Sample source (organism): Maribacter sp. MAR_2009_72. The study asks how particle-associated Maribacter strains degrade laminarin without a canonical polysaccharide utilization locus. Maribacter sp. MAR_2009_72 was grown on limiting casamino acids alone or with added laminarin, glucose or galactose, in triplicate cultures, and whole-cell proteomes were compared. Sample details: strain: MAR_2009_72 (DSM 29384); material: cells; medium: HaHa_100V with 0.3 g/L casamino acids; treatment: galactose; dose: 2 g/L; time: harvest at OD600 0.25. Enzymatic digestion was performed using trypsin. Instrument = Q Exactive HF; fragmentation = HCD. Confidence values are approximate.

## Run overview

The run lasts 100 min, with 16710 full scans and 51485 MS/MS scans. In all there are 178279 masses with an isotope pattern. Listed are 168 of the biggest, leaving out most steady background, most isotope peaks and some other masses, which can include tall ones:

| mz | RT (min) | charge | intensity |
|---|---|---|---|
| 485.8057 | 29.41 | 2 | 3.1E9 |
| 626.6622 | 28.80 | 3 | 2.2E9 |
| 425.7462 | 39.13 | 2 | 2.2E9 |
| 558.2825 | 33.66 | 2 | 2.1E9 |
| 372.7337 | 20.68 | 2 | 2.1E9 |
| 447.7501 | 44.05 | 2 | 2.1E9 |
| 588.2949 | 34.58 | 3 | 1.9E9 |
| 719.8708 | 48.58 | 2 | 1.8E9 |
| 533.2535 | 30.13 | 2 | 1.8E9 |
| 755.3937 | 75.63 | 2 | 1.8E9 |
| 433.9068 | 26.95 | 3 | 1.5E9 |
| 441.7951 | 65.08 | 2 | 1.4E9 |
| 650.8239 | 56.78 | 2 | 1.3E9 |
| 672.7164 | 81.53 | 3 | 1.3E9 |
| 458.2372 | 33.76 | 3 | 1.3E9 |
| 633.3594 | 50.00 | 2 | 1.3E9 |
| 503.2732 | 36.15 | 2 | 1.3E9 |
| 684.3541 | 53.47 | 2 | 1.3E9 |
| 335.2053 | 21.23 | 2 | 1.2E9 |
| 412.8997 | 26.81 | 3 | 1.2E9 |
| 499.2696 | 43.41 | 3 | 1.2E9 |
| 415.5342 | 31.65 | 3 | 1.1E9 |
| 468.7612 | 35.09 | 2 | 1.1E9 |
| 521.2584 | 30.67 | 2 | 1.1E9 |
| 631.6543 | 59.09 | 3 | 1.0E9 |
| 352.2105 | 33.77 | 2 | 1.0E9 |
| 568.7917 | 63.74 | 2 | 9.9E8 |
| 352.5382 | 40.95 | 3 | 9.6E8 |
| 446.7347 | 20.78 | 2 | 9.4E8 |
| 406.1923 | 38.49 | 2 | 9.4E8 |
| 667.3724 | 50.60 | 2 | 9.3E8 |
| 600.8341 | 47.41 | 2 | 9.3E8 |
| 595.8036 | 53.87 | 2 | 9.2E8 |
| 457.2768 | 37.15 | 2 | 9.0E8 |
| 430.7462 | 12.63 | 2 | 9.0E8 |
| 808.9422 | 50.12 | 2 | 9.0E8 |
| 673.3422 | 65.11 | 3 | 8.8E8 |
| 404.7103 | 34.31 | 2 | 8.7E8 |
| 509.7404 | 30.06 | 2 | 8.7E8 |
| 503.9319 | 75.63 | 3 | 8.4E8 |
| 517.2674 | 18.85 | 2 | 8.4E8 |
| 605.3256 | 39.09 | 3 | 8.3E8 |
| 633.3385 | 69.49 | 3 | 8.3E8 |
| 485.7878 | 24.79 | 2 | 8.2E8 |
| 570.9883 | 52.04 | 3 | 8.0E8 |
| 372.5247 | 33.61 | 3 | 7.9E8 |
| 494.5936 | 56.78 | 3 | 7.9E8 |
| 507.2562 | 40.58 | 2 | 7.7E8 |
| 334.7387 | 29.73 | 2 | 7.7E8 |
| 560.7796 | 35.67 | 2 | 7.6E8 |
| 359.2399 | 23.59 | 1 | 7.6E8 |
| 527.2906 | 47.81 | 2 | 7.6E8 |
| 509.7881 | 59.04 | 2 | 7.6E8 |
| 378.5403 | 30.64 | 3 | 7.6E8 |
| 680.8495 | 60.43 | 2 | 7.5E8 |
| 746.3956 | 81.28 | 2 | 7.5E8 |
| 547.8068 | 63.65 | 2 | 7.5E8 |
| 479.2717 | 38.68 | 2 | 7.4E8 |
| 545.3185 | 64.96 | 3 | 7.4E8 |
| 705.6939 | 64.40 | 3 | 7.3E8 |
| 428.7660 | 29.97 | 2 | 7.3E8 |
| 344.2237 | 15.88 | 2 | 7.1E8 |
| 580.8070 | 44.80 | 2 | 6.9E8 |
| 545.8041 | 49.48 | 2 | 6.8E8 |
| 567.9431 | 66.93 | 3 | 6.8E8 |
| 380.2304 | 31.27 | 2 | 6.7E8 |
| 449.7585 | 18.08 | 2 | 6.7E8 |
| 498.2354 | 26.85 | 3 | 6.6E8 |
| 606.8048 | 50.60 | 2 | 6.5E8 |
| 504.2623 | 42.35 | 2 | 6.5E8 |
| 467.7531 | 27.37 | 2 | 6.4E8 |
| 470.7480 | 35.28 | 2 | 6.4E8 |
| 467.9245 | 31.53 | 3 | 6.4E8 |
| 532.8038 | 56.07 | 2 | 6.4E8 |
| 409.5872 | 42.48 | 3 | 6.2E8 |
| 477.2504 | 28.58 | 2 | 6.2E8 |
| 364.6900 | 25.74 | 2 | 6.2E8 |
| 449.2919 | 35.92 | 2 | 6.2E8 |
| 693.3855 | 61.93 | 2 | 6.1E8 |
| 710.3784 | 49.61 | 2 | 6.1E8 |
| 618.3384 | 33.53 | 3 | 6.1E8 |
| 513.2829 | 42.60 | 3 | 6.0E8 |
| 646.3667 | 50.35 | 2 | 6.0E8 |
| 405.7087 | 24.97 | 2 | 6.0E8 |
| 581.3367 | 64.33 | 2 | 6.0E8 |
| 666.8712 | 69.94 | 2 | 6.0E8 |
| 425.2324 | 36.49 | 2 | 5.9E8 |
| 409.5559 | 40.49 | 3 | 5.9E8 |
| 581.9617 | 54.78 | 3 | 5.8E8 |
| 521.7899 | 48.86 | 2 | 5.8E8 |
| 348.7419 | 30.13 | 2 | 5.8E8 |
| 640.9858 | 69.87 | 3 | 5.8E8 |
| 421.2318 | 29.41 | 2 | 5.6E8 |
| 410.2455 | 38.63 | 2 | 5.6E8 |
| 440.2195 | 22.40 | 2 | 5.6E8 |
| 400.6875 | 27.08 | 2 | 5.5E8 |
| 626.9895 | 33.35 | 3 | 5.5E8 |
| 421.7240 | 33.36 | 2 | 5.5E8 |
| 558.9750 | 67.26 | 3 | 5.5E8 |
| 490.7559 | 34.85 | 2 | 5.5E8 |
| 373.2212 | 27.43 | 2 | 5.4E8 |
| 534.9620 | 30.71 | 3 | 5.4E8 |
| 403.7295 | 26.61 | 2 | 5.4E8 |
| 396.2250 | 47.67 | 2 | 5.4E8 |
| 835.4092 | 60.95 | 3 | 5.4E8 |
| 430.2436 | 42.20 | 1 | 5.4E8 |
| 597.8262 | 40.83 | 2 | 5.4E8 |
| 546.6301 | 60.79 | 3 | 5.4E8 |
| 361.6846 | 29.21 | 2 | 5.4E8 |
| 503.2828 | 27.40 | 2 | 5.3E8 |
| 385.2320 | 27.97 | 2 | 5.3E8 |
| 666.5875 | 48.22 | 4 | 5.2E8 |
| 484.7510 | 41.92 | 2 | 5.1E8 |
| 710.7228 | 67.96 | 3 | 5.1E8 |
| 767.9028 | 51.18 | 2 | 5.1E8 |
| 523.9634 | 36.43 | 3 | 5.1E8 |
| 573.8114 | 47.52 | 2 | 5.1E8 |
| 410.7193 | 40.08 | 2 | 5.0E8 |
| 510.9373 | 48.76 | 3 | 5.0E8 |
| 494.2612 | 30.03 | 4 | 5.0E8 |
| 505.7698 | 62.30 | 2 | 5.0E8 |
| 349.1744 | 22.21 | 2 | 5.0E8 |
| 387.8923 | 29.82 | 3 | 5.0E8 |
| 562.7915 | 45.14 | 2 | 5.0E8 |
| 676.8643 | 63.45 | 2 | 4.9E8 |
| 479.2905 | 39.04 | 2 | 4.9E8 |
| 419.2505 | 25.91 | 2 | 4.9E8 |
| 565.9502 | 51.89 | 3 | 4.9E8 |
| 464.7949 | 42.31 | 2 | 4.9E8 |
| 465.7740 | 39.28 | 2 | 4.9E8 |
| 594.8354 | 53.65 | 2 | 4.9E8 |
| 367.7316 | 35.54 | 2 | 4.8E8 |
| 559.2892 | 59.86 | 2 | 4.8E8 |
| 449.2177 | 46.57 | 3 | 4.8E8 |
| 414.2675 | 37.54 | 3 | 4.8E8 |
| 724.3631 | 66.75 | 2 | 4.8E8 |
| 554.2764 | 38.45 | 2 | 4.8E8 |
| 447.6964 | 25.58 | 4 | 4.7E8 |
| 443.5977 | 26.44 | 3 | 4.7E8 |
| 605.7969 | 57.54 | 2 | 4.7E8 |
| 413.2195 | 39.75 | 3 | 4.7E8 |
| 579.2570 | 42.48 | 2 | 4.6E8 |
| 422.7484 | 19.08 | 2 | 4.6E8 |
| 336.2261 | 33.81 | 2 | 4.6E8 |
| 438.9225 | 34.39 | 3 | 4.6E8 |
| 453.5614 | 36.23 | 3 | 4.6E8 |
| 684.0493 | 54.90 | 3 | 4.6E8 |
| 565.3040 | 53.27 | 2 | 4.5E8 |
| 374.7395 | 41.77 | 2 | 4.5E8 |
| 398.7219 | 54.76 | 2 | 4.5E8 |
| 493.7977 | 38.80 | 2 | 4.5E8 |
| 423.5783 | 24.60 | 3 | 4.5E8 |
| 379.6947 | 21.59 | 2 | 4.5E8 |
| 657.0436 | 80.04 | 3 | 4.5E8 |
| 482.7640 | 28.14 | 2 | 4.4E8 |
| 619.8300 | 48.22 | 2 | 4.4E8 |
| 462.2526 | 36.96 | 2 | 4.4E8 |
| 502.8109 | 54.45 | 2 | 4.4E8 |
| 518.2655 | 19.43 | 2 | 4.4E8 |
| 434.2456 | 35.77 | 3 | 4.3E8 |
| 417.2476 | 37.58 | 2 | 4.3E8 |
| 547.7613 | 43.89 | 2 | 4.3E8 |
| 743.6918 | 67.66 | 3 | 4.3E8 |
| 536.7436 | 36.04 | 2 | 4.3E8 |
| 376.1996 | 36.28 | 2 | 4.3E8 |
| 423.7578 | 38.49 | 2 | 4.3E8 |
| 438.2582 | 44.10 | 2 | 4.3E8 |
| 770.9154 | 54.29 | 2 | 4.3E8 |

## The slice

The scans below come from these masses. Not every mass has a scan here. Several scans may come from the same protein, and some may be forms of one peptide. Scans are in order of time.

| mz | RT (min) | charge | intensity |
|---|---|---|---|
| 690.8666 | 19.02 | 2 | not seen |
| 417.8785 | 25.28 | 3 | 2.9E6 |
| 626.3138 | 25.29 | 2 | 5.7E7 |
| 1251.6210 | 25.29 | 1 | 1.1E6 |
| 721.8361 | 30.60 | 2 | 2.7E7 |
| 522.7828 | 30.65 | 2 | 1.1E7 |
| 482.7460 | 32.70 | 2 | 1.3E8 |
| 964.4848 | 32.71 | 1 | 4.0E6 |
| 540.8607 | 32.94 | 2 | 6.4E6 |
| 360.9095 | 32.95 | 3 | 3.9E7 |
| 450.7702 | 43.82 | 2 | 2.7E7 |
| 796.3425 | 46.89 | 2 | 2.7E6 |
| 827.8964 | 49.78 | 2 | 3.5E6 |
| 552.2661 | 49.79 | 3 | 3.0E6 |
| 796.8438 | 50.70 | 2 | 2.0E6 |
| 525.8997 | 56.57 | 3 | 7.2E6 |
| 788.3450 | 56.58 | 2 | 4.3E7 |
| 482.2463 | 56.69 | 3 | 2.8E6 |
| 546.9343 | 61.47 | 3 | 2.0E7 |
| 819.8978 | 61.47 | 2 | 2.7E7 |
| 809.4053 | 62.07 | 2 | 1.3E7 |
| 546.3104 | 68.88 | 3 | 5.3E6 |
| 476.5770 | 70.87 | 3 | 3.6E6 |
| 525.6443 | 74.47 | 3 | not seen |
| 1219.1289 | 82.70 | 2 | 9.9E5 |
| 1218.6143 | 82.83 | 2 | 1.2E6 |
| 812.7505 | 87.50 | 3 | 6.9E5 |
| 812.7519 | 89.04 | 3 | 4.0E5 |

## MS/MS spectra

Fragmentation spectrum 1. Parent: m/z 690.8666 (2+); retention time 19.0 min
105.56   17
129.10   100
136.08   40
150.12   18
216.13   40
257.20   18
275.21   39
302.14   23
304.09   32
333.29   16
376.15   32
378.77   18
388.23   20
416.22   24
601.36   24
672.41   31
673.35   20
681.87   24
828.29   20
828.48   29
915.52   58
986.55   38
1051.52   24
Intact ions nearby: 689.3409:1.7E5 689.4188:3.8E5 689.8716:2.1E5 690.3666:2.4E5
Proposed peptide: ETYASGVASPAAKK as its M+1 isotope (highly likely, 90%)
Peak labels: 129.10 y1-H2O, 915.52 y10, 136.08 imm Y, 275.21 y2, 986.55 y11, 376.15 b3-H2O, 672.41 y7, 828.48 y9, 601.36 y6, 257.20 y2-H2O

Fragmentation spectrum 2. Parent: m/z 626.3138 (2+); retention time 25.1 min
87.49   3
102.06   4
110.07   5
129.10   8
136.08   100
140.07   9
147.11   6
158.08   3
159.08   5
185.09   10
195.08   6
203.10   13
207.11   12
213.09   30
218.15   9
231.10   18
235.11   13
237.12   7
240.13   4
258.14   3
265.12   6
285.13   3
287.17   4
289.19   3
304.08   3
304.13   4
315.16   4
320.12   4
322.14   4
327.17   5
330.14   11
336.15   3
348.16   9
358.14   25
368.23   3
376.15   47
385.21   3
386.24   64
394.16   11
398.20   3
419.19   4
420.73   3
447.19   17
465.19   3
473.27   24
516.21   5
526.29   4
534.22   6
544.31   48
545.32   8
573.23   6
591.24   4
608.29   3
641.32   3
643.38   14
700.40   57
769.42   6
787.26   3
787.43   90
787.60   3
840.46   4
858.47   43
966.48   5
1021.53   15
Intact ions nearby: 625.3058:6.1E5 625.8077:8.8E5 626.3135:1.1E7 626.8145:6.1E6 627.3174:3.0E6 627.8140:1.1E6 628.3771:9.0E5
Proposed peptide: ETYASGVASPAAK (almost certain, 99%)
Peak labels: 136.08 imm Y, 787.43 y9, 386.24 y4, 700.40 y8, 544.31 y6, 376.15 b3-H2O, 858.47 y10, 213.09 b2-H2O, 473.27 y5, 231.10 b2, 447.19 b4-H2O, 1021.53 y11, 643.38 y7, 203.10 a2, 235.11 int YA, 207.11 int YA-CO, 394.16 b3, 185.09 int SP, 218.15 y2, 129.10 y1-H2O, 237.12 int TY-CO, 534.22 b5-H2O, 769.42 y9-H2O, 147.11 y1, 265.12 int TY, 159.08 int AS, 327.17 int ASPA, 102.06 a1, 240.13 int PAA, 304.13 int YAS-H2O, 526.29 y6-H2O, 840.46 y10-H2O, 322.14 int YAS, 591.24 b6-H2O, 315.16 int ASGV, 420.73 y10-H2O++, 465.19 b4, 289.19 y3, 368.23 y4-H2O, 258.14 int VAS, 336.15 int TYA, 385.21 y9-H2O++

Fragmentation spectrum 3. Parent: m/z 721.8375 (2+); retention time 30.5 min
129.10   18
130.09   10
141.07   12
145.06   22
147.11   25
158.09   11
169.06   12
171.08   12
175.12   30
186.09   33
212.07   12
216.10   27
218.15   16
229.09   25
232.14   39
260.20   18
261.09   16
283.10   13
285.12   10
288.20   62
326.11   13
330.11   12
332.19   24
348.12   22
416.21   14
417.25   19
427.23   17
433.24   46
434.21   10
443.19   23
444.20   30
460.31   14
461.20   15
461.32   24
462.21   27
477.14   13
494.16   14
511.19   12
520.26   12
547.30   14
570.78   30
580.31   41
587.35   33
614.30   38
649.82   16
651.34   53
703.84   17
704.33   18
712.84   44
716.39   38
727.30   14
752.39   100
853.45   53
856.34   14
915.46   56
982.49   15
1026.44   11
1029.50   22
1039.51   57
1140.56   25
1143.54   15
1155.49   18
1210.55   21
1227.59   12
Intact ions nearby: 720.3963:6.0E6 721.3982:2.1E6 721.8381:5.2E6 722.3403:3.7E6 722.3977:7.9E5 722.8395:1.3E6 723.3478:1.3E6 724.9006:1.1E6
Proposed peptide: ANNNNYTAFTNAK (almost certain, 99%)
Peak labels: 752.39 y7, 915.46 y8, 651.34 y6, 433.24 y4, 580.31 y5, 186.09 b2, 147.11 y1, 332.19 y3, 1029.50 y9, 129.10 y1-H2O, 218.15 y2, 1143.54 y10, 283.10 b3-NH3, 511.19 b5-NH3, 169.06 b2-NH3, 158.09 a2, 130.09 y1-NH3

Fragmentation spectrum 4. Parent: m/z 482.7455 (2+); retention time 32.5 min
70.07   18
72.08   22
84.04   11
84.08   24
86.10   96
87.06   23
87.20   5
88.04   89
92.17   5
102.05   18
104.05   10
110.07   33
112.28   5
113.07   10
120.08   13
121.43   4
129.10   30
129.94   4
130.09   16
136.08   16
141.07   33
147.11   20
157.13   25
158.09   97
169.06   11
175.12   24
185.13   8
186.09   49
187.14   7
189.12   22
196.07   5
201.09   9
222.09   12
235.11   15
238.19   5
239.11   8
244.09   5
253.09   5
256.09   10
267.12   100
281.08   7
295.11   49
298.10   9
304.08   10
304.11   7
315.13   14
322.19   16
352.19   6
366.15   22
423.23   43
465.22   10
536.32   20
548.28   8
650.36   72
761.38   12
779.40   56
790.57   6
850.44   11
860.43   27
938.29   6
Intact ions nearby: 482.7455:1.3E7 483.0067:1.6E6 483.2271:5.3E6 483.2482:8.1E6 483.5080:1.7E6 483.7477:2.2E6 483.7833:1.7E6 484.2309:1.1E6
Proposed peptide: NAENLTFR (almost certain, 99%)
Peak labels: 158.09 a2, 86.10 imm L/I, 650.36 y5, 779.40 y6, 186.09 b2, 423.23 y3, 175.12 y1, 87.06 a1, 536.32 y4, 102.05 imm E, 322.19 y2, 315.13 b3, 120.08 imm F, 169.06 b2-NH3, 850.44 y7, 84.04 imm E-H2O, 201.09 int AE, 298.10 b3-NH3, 244.09 int EN

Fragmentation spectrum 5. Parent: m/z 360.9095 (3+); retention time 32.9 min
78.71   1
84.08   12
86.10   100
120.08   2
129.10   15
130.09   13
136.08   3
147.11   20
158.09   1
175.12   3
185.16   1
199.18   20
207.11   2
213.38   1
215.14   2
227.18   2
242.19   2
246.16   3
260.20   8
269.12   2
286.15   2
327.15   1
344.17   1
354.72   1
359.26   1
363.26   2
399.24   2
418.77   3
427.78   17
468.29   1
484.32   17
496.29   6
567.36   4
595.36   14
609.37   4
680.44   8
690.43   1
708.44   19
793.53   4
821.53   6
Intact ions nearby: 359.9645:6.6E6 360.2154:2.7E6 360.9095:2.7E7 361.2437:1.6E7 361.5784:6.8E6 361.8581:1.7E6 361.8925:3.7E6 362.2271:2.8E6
Proposed peptide: LIERPIVIK (almost certain, 98%)
Peak labels: 86.10 imm L/I, 147.11 y1, 199.18 a2, 484.32 y8++, 427.78 y7++, 129.10 y1-H2O, 130.09 y1-NH3, 84.08 imm K-NH3, 260.20 y2, 821.53 b7, 496.29 int IERP, 609.37 b5, 793.53 a7, 418.77 y7-H2O++, 399.24 int IER, 363.26 y6++, 227.18 b2, 286.15 int ER, 242.19 y2-H2O, 359.26 y3

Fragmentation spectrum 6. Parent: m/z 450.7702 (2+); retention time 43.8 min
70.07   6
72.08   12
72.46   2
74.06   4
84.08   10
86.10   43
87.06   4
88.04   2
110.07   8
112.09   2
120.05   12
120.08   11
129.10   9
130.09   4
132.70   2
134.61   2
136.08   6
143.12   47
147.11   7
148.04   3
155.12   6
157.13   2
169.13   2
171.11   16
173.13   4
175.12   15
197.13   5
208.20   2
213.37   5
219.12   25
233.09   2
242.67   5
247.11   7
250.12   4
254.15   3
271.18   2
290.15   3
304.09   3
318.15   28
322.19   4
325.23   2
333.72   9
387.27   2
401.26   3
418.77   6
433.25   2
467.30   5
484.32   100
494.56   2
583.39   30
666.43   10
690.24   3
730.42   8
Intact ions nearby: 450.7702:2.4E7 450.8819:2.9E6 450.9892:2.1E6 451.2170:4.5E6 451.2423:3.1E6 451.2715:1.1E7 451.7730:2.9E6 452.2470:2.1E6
Proposed peptide: GLM[+15.9949]VPVIR (almost certain, 99%)
Peak labels: 484.32 y4, 143.12 a2, 86.10 imm L/I, 583.39 y5, 318.15 b3, 219.12 int M[+15.9949]V-CO, 171.11 b2, 175.12 y1, 72.08 imm V, 666.43 y6-CH4SO, 730.42 y6, 247.11 int M[+15.9949]V, 418.77 parent-CH4SO++, 70.07 imm P, 467.30 y4-NH3, 242.67 y4++, 197.13 int VP, 254.15 b3-CH4SO, 271.18 y2-NH3, 387.27 y3, 112.09 imm R-NH3, 169.13 int VP-CO

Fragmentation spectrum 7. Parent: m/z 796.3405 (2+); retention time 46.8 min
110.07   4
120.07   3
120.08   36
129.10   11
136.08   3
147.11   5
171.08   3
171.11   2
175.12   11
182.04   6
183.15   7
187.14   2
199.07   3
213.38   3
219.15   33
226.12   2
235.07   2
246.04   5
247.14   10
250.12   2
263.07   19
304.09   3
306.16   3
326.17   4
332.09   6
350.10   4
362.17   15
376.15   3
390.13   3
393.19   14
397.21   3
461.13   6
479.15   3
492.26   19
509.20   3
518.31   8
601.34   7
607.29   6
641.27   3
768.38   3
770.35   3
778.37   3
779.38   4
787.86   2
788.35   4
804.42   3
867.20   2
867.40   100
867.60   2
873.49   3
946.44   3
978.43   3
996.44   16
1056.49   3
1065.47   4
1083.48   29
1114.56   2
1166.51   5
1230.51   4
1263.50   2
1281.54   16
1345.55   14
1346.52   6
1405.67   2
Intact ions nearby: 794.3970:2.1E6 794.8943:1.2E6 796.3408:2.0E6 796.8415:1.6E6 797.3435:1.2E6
Proposed peptide: FVDM[+15.9949]SEPYDVSMR (almost certain, 99%)
Peak labels: 867.40 y7, 120.08 imm F, 219.15 a2, 1083.48 y9, 492.26 y4, 263.07 int DM[+15.9949], 996.44 y8, 1281.54 y11-CH4SO, 362.17 b3, 1345.55 y11, 393.19 y3, 175.12 y1, 247.14 b2, 332.09 int DM[+15.9949]S-H2O, 607.29 y5, 1166.51 y10-CH4SO, 1065.47 y9-H2O, 1230.51 y10, 350.10 int DM[+15.9949]S, 479.15 int DM[+15.9949]SE, 136.08 imm Y, 770.35 y6, 978.43 y8-H2O, 509.20 b4, 306.16 y2, 376.15 int PYD

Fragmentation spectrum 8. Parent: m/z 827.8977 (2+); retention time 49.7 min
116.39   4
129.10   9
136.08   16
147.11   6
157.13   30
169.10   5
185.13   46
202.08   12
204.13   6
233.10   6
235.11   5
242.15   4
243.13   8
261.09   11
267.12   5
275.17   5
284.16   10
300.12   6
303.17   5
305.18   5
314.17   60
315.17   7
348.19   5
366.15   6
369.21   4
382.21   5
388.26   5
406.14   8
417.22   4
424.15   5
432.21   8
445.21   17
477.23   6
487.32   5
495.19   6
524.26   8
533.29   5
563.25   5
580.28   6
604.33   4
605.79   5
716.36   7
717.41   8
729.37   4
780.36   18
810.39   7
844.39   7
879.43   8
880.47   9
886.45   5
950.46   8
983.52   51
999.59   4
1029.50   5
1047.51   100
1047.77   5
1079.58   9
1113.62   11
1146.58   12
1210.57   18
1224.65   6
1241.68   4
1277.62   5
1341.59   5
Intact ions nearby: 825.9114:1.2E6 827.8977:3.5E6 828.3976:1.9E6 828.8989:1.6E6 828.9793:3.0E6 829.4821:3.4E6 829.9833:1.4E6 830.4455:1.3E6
Proposed peptide: ALEMYPAVNSM[+15.9949]IDGK (almost certain, 99%)
Peak labels: 1047.51 y10, 314.17 b3, 983.52 y10-CH4SO, 185.13 b2, 157.13 a2, 1210.57 y11, 780.36 y7, 445.21 b4, 136.08 imm Y, 202.08 int NS, 1146.58 y11-CH4SO, 261.09 int EM, 129.10 y1-H2O, 524.26 y10++, 243.13 int LE, 406.14 int EMY-H2O, 950.46 y9, 879.43 y8, 716.36 y7-CH4SO, 147.11 y1, 204.13 y2, 233.10 int EM-CO, 424.15 int EMY, 605.79 y11++, 169.10 int PA, 1277.62 y12-CH4SO, 382.21 int PAVN, 1029.50 y10-H2O, 417.22 a4

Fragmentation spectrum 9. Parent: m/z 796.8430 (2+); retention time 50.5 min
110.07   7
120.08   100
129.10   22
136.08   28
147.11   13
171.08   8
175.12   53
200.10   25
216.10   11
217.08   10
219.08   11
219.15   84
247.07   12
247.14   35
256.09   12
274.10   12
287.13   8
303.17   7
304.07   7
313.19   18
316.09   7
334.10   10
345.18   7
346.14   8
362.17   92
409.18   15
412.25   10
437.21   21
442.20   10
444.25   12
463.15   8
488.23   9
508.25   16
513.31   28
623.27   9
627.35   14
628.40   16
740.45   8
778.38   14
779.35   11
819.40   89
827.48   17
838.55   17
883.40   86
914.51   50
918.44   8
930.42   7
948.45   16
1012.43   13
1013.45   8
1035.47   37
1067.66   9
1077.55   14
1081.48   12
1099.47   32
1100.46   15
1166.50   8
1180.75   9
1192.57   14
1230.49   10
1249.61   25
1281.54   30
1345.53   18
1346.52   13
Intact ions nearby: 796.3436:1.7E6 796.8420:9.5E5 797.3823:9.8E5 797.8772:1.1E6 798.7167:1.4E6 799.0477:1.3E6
Proposed peptide: FVDMSEPYDVSM[+15.9949]R as its M+1 isotope (almost certain, 99%)
Peak labels: 120.08 imm F, 362.17 b3, 819.40 y7-CH4SO, 883.40 y7, 219.15 a2, 175.12 y1, 1035.47 y9-CH4SO, 247.14 b2, 1099.47 y9, 1281.54 y11-CH4SO, 136.08 imm Y, 1345.53 y11, 508.25 y4, 409.18 y3, 1012.43 y8, 247.07 int DM, 219.08 int MS, 442.20 y7++, 1230.49 y10, 334.10 int DMS, 217.08 int SE, 623.27 y5, 1166.50 y10-CH4SO, 316.09 int DMS-H2O, 345.18 y3-CH4SO

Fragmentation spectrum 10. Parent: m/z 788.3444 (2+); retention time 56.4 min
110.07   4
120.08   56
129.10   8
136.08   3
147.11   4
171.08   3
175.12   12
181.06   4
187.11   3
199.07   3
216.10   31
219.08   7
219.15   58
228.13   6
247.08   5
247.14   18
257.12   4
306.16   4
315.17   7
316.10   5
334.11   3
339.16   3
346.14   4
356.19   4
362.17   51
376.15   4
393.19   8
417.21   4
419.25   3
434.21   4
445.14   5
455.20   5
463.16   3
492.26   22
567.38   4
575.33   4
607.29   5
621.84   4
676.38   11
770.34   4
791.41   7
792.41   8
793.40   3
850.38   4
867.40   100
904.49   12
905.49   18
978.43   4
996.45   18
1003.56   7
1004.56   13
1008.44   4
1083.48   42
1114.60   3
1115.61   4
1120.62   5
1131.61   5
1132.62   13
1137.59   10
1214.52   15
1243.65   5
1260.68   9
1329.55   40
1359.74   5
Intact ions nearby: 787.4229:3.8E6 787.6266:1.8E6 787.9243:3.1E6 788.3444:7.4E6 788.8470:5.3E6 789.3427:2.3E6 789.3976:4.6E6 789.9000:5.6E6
Compared with scan 7, this peptide measures about 15.99 Da lighter. Shared peaks include scan 7's y1, y2, y3, y4, y5, y7, y8 and y9. Moved by the same mass: that scan's y10 to 1214.52, y11 to 1329.55.
Proposed peptide: FVDMSEPYDVSMR (almost certain, 99%)
Peak labels: 867.40 y7, 219.15 a2, 120.08 imm F, 362.17 b3, 1083.48 y9, 1329.55 y11, 492.26 y4, 996.45 y8, 247.14 b2, 1214.52 y10, 175.12 y1, 393.19 y3, 219.08 int MS, 316.10 int DMS-H2O, 247.08 int DM, 607.29 y5, 306.16 y2, 978.43 y8-H2O, 850.38 y7-NH3, 376.15 int PYD, 434.21 y7++, 334.11 int DMS, 136.08 imm Y, 187.11 int VS

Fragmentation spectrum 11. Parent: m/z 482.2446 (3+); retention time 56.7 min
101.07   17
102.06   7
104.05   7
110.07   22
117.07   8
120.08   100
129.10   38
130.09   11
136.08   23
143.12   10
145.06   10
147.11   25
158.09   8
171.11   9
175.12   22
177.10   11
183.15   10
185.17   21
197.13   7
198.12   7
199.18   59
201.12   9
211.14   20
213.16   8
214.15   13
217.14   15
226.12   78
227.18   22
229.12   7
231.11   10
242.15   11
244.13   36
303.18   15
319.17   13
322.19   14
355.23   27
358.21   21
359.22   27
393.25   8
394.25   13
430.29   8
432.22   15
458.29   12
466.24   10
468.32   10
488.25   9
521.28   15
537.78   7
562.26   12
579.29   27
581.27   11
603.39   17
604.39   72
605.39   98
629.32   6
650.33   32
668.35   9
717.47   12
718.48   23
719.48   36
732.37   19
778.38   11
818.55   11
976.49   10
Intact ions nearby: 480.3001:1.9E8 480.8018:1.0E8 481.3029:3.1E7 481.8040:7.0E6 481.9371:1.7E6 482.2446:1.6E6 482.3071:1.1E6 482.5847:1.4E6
Proposed peptide: HGVGLGFM[+15.9949]SFFTK as its M+1 isotope (about even, 45%); else LVWDAGIQDNWK (less likely, 5%)
Peak labels, taking the likeliest candidate: 120.08 imm F, 129.10 y1-H2O, 147.11 y1, 110.07 imm H, 521.28 b6, 130.09 y1-NH3, 668.35 b7, 104.05 imm M, 629.32 y5

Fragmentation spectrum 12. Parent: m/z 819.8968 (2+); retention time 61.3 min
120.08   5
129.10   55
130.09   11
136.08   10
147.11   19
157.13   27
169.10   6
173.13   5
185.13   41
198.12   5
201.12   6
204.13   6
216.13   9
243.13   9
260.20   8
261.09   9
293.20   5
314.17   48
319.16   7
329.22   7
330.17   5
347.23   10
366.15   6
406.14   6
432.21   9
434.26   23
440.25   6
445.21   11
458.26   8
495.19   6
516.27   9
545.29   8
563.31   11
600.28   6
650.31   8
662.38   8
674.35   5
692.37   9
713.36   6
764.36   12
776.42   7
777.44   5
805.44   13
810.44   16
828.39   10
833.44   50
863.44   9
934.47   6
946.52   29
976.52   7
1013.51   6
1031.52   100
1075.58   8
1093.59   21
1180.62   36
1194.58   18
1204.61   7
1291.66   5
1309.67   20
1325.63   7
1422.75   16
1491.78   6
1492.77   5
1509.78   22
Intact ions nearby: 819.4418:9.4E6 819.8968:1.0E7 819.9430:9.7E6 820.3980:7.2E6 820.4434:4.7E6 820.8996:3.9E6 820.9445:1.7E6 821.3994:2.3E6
Against scan 8, the neutral mass is about 16.00 Da lighter. Recurring here: that scan's b2, b3, b4, y1 and y2. Moved by the same mass, divided by the ion's charge: that scan's y7 to 764.36, y8 to 863.44, y9 to 934.47, y10 to 1031.52, y10++ to 516.27.
Proposed peptide: ALEMYPAVNSMIDGK (almost certain, 99%)
Peak labels: 1031.52 y10, 129.10 y1-H2O, 314.17 b3, 185.13 b2, 157.13 a2, 147.11 y1, 1194.58 y11, 764.36 y7, 130.09 y1-NH3, 445.21 b4, 136.08 imm Y, 516.27 y10++, 863.44 y8, 650.31 y6, 319.16 y3, 1325.63 y12, 600.28 int PAVNSM, 934.47 y9, 204.13 y2, 1013.51 y10-H2O
Probable co-eluting peptide: KSLESFLGNVESSLK, 2+, precursor 819.43. Ions: 216.13 b2, 260.20 y2, 329.22 b3, 347.23 y3, 434.26 y4, 458.26 b4, 545.29 b5, 662.38 y6, 692.37 b6, 776.42 y7, 805.44 b7, 833.44 y8, 946.52 y9, 1075.58 b10, 1093.59 y10, 1180.62 y11, 1291.66 b12, 1309.67 y12, 1422.75 y13, 1509.78 y14

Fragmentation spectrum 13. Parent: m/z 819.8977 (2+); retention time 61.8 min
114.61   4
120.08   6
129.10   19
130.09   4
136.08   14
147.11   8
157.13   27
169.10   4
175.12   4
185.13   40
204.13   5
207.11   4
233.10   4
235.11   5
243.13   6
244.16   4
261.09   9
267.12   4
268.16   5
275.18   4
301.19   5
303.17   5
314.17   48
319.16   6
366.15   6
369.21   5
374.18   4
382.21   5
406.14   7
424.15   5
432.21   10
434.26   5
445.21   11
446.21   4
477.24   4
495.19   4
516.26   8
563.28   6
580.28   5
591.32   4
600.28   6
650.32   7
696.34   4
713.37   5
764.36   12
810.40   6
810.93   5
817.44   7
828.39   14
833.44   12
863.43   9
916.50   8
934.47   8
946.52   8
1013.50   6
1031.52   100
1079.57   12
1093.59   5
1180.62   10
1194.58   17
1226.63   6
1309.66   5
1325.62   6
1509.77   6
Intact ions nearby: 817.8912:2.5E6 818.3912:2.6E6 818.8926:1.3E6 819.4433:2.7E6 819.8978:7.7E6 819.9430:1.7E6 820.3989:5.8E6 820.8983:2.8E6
Same precursor as scan 12. Recurring here: that scan's y6, y7, y8, y9, y10, y10++, y11 and y12.
Proposed peptide: ALEMYPAVNSMIDGK (almost certain, 99%)
Peak labels: 1031.52 y10, 314.17 b3, 185.13 b2, 157.13 a2, 129.10 y1-H2O, 1194.58 y11, 136.08 imm Y, 764.36 y7, 445.21 b4, 261.09 int EM, 863.43 y8, 934.47 y9, 147.11 y1, 516.26 y10++, 406.14 int EMY-H2O, 650.32 y6, 600.28 int PAVNSM, 1325.62 y12, 319.16 y3, 563.28 y5, 243.13 int LE, 1013.50 y10-H2O, 204.13 y2, 268.16 int PAV, 424.15 int EMY, 382.21 int PAVN, 169.10 int PA, 233.10 int EM-CO, 374.18 int LEM, 446.21 int NSMI, 130.09 y1-NH3
Probable co-eluting peptide: KSLESFLGNVESSLK, 2+, precursor 819.43. Ions: 434.26 y4, 833.44 y8, 946.52 y9, 1093.59 y10, 1180.62 y11, 1309.66 y12, 1509.77 y14

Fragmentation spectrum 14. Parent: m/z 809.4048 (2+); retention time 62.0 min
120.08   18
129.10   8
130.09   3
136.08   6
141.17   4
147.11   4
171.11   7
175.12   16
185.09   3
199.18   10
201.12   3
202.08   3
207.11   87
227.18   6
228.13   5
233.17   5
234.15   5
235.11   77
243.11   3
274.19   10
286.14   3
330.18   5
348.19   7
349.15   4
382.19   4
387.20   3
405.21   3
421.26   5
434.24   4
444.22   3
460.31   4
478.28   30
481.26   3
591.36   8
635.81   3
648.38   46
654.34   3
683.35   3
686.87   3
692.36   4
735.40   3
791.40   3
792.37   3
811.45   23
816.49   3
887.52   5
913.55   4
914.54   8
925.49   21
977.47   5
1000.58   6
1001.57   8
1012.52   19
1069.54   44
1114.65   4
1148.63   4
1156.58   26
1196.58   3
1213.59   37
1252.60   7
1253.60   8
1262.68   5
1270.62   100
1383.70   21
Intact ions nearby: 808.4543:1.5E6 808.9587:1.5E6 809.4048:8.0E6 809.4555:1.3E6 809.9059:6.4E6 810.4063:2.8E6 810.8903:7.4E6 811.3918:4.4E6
Proposed peptide: SFLGGSGSNYGLGFVR (almost certain, 99%)
Peak labels: 1270.62 y13, 207.11 a2, 235.11 b2, 648.38 y6, 1069.54 y10, 1213.59 y12, 478.28 y4, 1156.58 y11, 811.45 y7, 1383.70 y14, 925.49 y8, 1012.52 y9, 120.08 imm F, 175.12 y1, 274.19 y2, 1253.60 y13-NH3, 591.36 y5, 1252.60 y13-H2O, 348.19 b3, 171.11 int LG, 136.08 imm Y, 228.13 int LGG, 421.26 y3, 330.18 b3-H2O, 692.36 y14++, 202.08 int SN, 444.22 b5-H2O, 1196.58 y12-NH3, 635.81 y13++, 683.35 y14-H2O++, 405.21 b4

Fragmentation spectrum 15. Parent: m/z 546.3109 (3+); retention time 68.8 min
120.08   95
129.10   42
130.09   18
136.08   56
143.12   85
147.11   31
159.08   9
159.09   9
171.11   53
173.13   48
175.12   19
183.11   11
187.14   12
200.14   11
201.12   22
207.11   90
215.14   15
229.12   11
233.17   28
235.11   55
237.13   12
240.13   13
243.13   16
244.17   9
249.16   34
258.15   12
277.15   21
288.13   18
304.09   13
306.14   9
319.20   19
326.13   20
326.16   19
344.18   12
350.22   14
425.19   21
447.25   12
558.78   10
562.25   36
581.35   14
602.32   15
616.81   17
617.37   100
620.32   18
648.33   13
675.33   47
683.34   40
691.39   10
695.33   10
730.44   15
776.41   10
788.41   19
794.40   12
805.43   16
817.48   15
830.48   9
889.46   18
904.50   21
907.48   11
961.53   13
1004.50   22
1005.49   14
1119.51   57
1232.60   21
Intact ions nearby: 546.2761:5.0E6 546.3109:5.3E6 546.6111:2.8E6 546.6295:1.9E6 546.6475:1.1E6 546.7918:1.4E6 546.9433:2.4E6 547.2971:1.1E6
Proposed peptide: YILETISSIGLQTAK (almost certain, 99%)
Peak labels: 617.37 y6, 136.08 imm Y, 129.10 y1-H2O, 249.16 a2, 147.11 y1, 201.12 y2-NH3, 904.50 y9, 277.15 b2, 319.20 y3, 889.46 b8-H2O, 130.09 y1-NH3, 620.32 b5, 730.44 y7, 602.32 b5-H2O, 817.48 y8, 240.13 int SIG-H2O, 344.18 int LET, 447.25 y4, 258.15 int SIG, 907.48 b8, 200.14 y2-H2O

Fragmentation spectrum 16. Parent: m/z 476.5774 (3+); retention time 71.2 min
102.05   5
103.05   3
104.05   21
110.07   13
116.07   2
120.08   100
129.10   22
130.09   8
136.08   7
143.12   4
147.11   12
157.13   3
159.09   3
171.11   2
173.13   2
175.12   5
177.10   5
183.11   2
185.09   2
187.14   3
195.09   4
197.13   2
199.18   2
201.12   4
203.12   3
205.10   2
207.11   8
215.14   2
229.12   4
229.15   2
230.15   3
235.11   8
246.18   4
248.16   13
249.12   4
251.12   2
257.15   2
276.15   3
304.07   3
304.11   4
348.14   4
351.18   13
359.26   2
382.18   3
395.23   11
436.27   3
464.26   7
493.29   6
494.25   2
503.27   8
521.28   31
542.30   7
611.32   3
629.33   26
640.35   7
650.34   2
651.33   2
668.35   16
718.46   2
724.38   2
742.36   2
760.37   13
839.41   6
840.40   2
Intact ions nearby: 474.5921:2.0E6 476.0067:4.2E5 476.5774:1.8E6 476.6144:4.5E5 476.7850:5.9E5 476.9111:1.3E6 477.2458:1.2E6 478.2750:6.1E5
Proposed peptide: HGVGLGFMSFFTK (almost certain, 99%)
Peak labels: 120.08 imm F, 521.28 b6, 629.33 y5, 129.10 y1-H2O, 104.05 imm M, 668.35 b7, 760.37 y6, 110.07 imm H, 248.16 y2, 351.18 b4, 147.11 y1, 395.23 y3, 503.27 b6-H2O, 235.11 int SF, 207.11 int SF-CO, 130.09 y1-NH3, 542.30 y4, 493.29 a6, 177.10 int GF-CO, 195.09 b2, 143.12 int GL-CO, 249.12 int FT, 230.15 y2-H2O, 611.32 y5-H2O, 276.15 b3-H2O, 382.18 int SFF, 742.36 y6-H2O, 205.10 int GF, 650.34 b7-H2O, 116.07 y2-NH3++, 171.11 int GL

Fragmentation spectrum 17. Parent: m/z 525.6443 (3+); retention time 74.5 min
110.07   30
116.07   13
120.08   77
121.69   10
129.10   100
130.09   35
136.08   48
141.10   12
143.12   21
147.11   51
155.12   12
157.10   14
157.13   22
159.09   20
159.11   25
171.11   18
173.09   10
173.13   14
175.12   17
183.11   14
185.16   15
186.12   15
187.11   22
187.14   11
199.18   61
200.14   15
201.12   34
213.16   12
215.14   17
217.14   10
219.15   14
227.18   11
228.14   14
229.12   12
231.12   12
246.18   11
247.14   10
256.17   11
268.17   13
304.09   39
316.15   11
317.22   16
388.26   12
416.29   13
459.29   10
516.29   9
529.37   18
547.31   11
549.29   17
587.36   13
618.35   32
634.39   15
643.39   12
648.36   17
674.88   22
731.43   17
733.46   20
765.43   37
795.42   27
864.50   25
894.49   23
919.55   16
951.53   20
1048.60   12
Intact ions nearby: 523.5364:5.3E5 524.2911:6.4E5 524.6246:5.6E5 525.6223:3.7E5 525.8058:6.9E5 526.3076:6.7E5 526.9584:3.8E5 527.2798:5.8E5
Proposed peptide: IIDGKESVGFLVAVK (almost certain, 99%)
Peak labels: 129.10 y1-H2O, 120.08 imm F, 199.18 a2, 147.11 y1, 130.09 y1-NH3, 159.11 y3++, 674.88 y13++, 733.46 y7, 529.37 y5, 317.22 y3, 416.29 y4, 1048.60 y10, 316.15 int ESV, 246.18 y2, 227.18 b2, 516.29 y10-NH3++

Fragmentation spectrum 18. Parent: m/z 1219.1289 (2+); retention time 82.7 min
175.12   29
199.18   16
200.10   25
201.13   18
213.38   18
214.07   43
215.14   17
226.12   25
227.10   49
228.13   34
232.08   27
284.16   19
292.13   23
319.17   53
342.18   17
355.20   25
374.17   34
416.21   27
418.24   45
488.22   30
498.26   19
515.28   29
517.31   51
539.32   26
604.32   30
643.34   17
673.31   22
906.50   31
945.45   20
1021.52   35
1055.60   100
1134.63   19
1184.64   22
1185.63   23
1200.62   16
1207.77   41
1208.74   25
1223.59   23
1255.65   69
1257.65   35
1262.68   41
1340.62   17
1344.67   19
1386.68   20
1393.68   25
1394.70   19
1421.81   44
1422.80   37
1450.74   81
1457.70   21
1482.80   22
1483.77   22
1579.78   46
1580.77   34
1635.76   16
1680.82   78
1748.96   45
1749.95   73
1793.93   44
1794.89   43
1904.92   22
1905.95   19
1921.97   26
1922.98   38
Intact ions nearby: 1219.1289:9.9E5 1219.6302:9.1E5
Proposed peptide: STINVQLTEGMQLDEFIVVGSR as its M+1 isotope (almost certain, 99%)
Peak labels: 1450.74 y13, 1680.82 y15, 319.17 y3, 517.31 y5, 1579.78 y14, 418.24 y4, 1262.68 y11, 1922.98 y17 isotope, 906.50 y8, 488.22 int MQLD, 515.28 b5, 175.12 y1, 416.21 b4, 1921.97 y17, 284.16 b3-H2O, 498.26 b5-NH3, 1134.63 y10, 643.34 b6, 342.18 int NVQ

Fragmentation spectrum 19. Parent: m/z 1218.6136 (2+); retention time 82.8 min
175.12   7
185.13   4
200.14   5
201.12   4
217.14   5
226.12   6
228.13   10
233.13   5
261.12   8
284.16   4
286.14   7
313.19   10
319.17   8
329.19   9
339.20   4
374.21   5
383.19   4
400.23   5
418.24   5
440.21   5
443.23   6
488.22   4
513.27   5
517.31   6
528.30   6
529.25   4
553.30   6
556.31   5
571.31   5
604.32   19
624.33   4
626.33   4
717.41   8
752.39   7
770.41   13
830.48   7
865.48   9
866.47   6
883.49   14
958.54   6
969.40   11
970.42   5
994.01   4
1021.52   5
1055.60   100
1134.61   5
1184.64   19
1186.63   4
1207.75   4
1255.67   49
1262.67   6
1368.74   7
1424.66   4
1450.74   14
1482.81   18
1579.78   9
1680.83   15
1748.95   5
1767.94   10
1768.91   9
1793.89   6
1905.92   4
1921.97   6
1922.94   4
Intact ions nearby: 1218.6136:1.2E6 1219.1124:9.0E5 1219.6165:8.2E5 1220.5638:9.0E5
Proposed peptide: STINVQLTEGMQLDEFIVVGSR (highly likely, 90%)
Peak labels: 1680.83 y15, 1450.74 y13, 1579.78 y14, 319.17 y3, 175.12 y1, 1793.89 y16, 517.31 y5, 1262.67 y11, 1921.97 y17, 418.24 y4, 1134.61 y10, 1021.52 y9, 400.23 y4-H2O, 284.16 b3-H2O

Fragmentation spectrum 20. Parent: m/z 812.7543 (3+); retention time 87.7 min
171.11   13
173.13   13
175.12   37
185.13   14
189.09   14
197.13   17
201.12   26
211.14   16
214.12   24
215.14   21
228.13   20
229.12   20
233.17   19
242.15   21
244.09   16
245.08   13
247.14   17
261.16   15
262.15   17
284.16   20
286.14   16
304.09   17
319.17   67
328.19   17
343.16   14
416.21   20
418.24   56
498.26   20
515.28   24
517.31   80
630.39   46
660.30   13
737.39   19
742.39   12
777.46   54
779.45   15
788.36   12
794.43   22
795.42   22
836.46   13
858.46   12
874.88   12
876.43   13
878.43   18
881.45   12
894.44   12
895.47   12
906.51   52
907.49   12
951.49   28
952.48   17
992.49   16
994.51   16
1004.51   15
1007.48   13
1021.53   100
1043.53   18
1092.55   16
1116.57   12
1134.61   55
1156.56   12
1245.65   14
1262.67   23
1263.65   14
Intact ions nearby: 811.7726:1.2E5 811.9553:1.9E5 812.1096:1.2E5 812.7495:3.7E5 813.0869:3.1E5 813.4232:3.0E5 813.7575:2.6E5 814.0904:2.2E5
Same neutral mass as scan 19, at another charge, but 5 min later. Recurring here: scan 19's y1, y3, y4, y5, y9, y10 and y11.
Proposed peptide: STINVQLTEGMQLDEFIVVGSR (almost certain, 99%)
Peak labels: 1021.53 y9, 517.31 y5, 319.17 y3, 418.24 y4, 1134.61 y10, 777.46 y7, 906.51 y8, 630.39 y6, 175.12 y1, 201.12 int LD-CO, 515.28 b5, 214.12 int NV, 1262.67 y11, 242.15 int QL, 215.14 int TI, 229.12 int LD, 228.13 int IN, 498.26 b5-NH3, 284.16 b3-H2O, 416.21 b4, 233.17 int FI-CO, 1043.53 b10, 197.13 int TI-H2O, 262.15 y2, 952.48 y17-H2O++, 261.16 int FI, 1004.51 y9-NH3, 1245.65 y11-NH3, 189.09 b2, 245.08 int DE, 1156.56 b11-H2O

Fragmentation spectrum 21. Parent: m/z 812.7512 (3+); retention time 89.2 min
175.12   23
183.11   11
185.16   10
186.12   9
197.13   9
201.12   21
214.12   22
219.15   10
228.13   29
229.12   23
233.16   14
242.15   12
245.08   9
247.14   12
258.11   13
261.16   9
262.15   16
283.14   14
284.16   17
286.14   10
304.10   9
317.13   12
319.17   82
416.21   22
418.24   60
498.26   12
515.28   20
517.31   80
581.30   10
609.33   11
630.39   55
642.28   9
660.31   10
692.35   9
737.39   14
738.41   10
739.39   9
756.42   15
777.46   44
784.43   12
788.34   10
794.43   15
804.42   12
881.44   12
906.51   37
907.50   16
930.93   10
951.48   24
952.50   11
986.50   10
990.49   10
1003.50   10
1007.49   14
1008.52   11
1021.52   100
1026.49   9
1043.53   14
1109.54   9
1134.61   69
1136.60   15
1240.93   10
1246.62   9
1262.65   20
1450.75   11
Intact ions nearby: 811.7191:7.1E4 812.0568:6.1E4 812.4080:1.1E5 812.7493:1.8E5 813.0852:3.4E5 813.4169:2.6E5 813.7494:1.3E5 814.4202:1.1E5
The same precursor as scan 20, but 2 min later. Recurring here: that scan's y4, y5, y6, y7, y8, y9, y10 and y11.
Proposed peptide: STINVQLTEGMQLDEFIVVGSR (almost certain, 98%)
Peak labels: 1021.52 y9, 319.17 y3, 517.31 y5, 1134.61 y10, 418.24 y4, 630.39 y6, 777.46 y7, 906.51 y8, 228.13 int IN, 175.12 y1, 229.12 int LD, 214.12 int NV, 416.21 b4, 201.12 int LD-CO, 1262.65 y11, 515.28 b5, 284.16 b3-H2O, 262.15 y2, 756.42 b7, 1043.53 b10, 233.16 int FI-CO, 242.15 int QL, 317.13 int GMQ, 498.26 b5-NH3, 1450.75 y13, 738.41 b7-H2O, 1003.50 y9-H2O, 186.12 int NV-CO, 245.08 int DE, 739.39 b7-NH3, 261.16 int FI

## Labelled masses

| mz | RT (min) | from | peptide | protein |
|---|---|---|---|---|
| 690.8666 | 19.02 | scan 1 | ETYASGVASPAAKK as its M+1 isotope | Dihydrolipoyllysine-residue succinyltransferase component of 2-oxoglutarate dehydrogenase complex (A0A223V2A8) |
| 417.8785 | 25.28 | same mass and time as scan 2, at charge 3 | ETYASGVASPAAK | Dihydrolipoyllysine-residue succinyltransferase component of 2-oxoglutarate dehydrogenase complex (A0A223V2A8) |
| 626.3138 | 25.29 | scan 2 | ETYASGVASPAAK | Dihydrolipoyllysine-residue succinyltransferase component of 2-oxoglutarate dehydrogenase complex (A0A223V2A8) |
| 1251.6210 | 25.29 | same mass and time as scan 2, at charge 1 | ETYASGVASPAAK | Dihydrolipoyllysine-residue succinyltransferase component of 2-oxoglutarate dehydrogenase complex (A0A223V2A8) |
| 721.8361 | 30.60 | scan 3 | ANNNNYTAFTNAK | - |
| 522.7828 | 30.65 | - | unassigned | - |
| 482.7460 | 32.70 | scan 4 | NAENLTFR | Dihydrolipoyllysine-residue succinyltransferase component of 2-oxoglutarate dehydrogenase complex (A0A223V2A8) |
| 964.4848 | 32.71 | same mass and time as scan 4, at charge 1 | NAENLTFR | Dihydrolipoyllysine-residue succinyltransferase component of 2-oxoglutarate dehydrogenase complex (A0A223V2A8) |
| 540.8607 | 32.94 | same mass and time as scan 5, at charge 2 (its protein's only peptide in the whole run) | LIERPIVIK | arsC (rests on one peptide) |
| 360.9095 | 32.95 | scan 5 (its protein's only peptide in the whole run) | LIERPIVIK | arsC (rests on one peptide) |
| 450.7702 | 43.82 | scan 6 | GLM[+15.9949]VPVIR | Dihydrolipoyllysine-residue succinyltransferase component of 2-oxoglutarate dehydrogenase complex (A0A223V2A8) |
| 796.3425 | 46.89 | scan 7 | FVDM[+15.9949]SEPYDVSMR | - |
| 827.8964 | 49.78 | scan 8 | ALEMYPAVNSM[+15.9949]IDGK | Dihydrolipoyllysine-residue succinyltransferase component of 2-oxoglutarate dehydrogenase complex (A0A223V2A8) |
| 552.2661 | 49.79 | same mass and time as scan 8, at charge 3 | ALEMYPAVNSM[+15.9949]IDGK | Dihydrolipoyllysine-residue succinyltransferase component of 2-oxoglutarate dehydrogenase complex (A0A223V2A8) |
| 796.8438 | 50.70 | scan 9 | FVDMSEPYDVSM[+15.9949]R as its M+1 isotope | - |
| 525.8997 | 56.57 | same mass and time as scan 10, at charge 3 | FVDMSEPYDVSMR | - |
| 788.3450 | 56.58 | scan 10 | FVDMSEPYDVSMR | - |
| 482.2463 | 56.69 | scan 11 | HGVGLGFM[+15.9949]SFFTK as its M+1 isotope (only a guess) | Dihydrolipoyllysine-residue succinyltransferase component of 2-oxoglutarate dehydrogenase complex (A0A223V2A8), if the peptide is right |
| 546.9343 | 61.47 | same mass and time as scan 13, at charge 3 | ALEMYPAVNSMIDGK | Dihydrolipoyllysine-residue succinyltransferase component of 2-oxoglutarate dehydrogenase complex (A0A223V2A8) |
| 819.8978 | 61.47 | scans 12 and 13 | ALEMYPAVNSMIDGK | Dihydrolipoyllysine-residue succinyltransferase component of 2-oxoglutarate dehydrogenase complex (A0A223V2A8) |
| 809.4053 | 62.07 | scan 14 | SFLGGSGSNYGLGFVR | - |
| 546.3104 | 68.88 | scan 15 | YILETISSIGLQTAK | - |
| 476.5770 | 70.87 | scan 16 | HGVGLGFMSFFTK | Dihydrolipoyllysine-residue succinyltransferase component of 2-oxoglutarate dehydrogenase complex (A0A223V2A8) |
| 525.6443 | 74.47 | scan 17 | IIDGKESVGFLVAVK | Dihydrolipoyllysine-residue succinyltransferase component of 2-oxoglutarate dehydrogenase complex (A0A223V2A8) |
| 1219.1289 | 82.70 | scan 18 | STINVQLTEGMQLDEFIVVGSR as its M+1 isotope | - |
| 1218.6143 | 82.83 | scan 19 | STINVQLTEGMQLDEFIVVGSR | - |
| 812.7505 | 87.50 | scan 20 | STINVQLTEGMQLDEFIVVGSR | - |
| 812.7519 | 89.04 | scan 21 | STINVQLTEGMQLDEFIVVGSR | - |

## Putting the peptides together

- Scans 1, 2, 4, 6, 8, 12, 13, 16 and 17: 7 peptides of Dihydrolipoyllysine-residue succinyltransferase component of 2-oxoglutarate dehydrogenase complex (CJ263_04475, A0A223V2A8, Maribacter cobaltidurans). These scans cover residues 131-144, 240-252, 257-271, 290-305 and 390-404 of its 425 residues. Scan 11 may belong here too.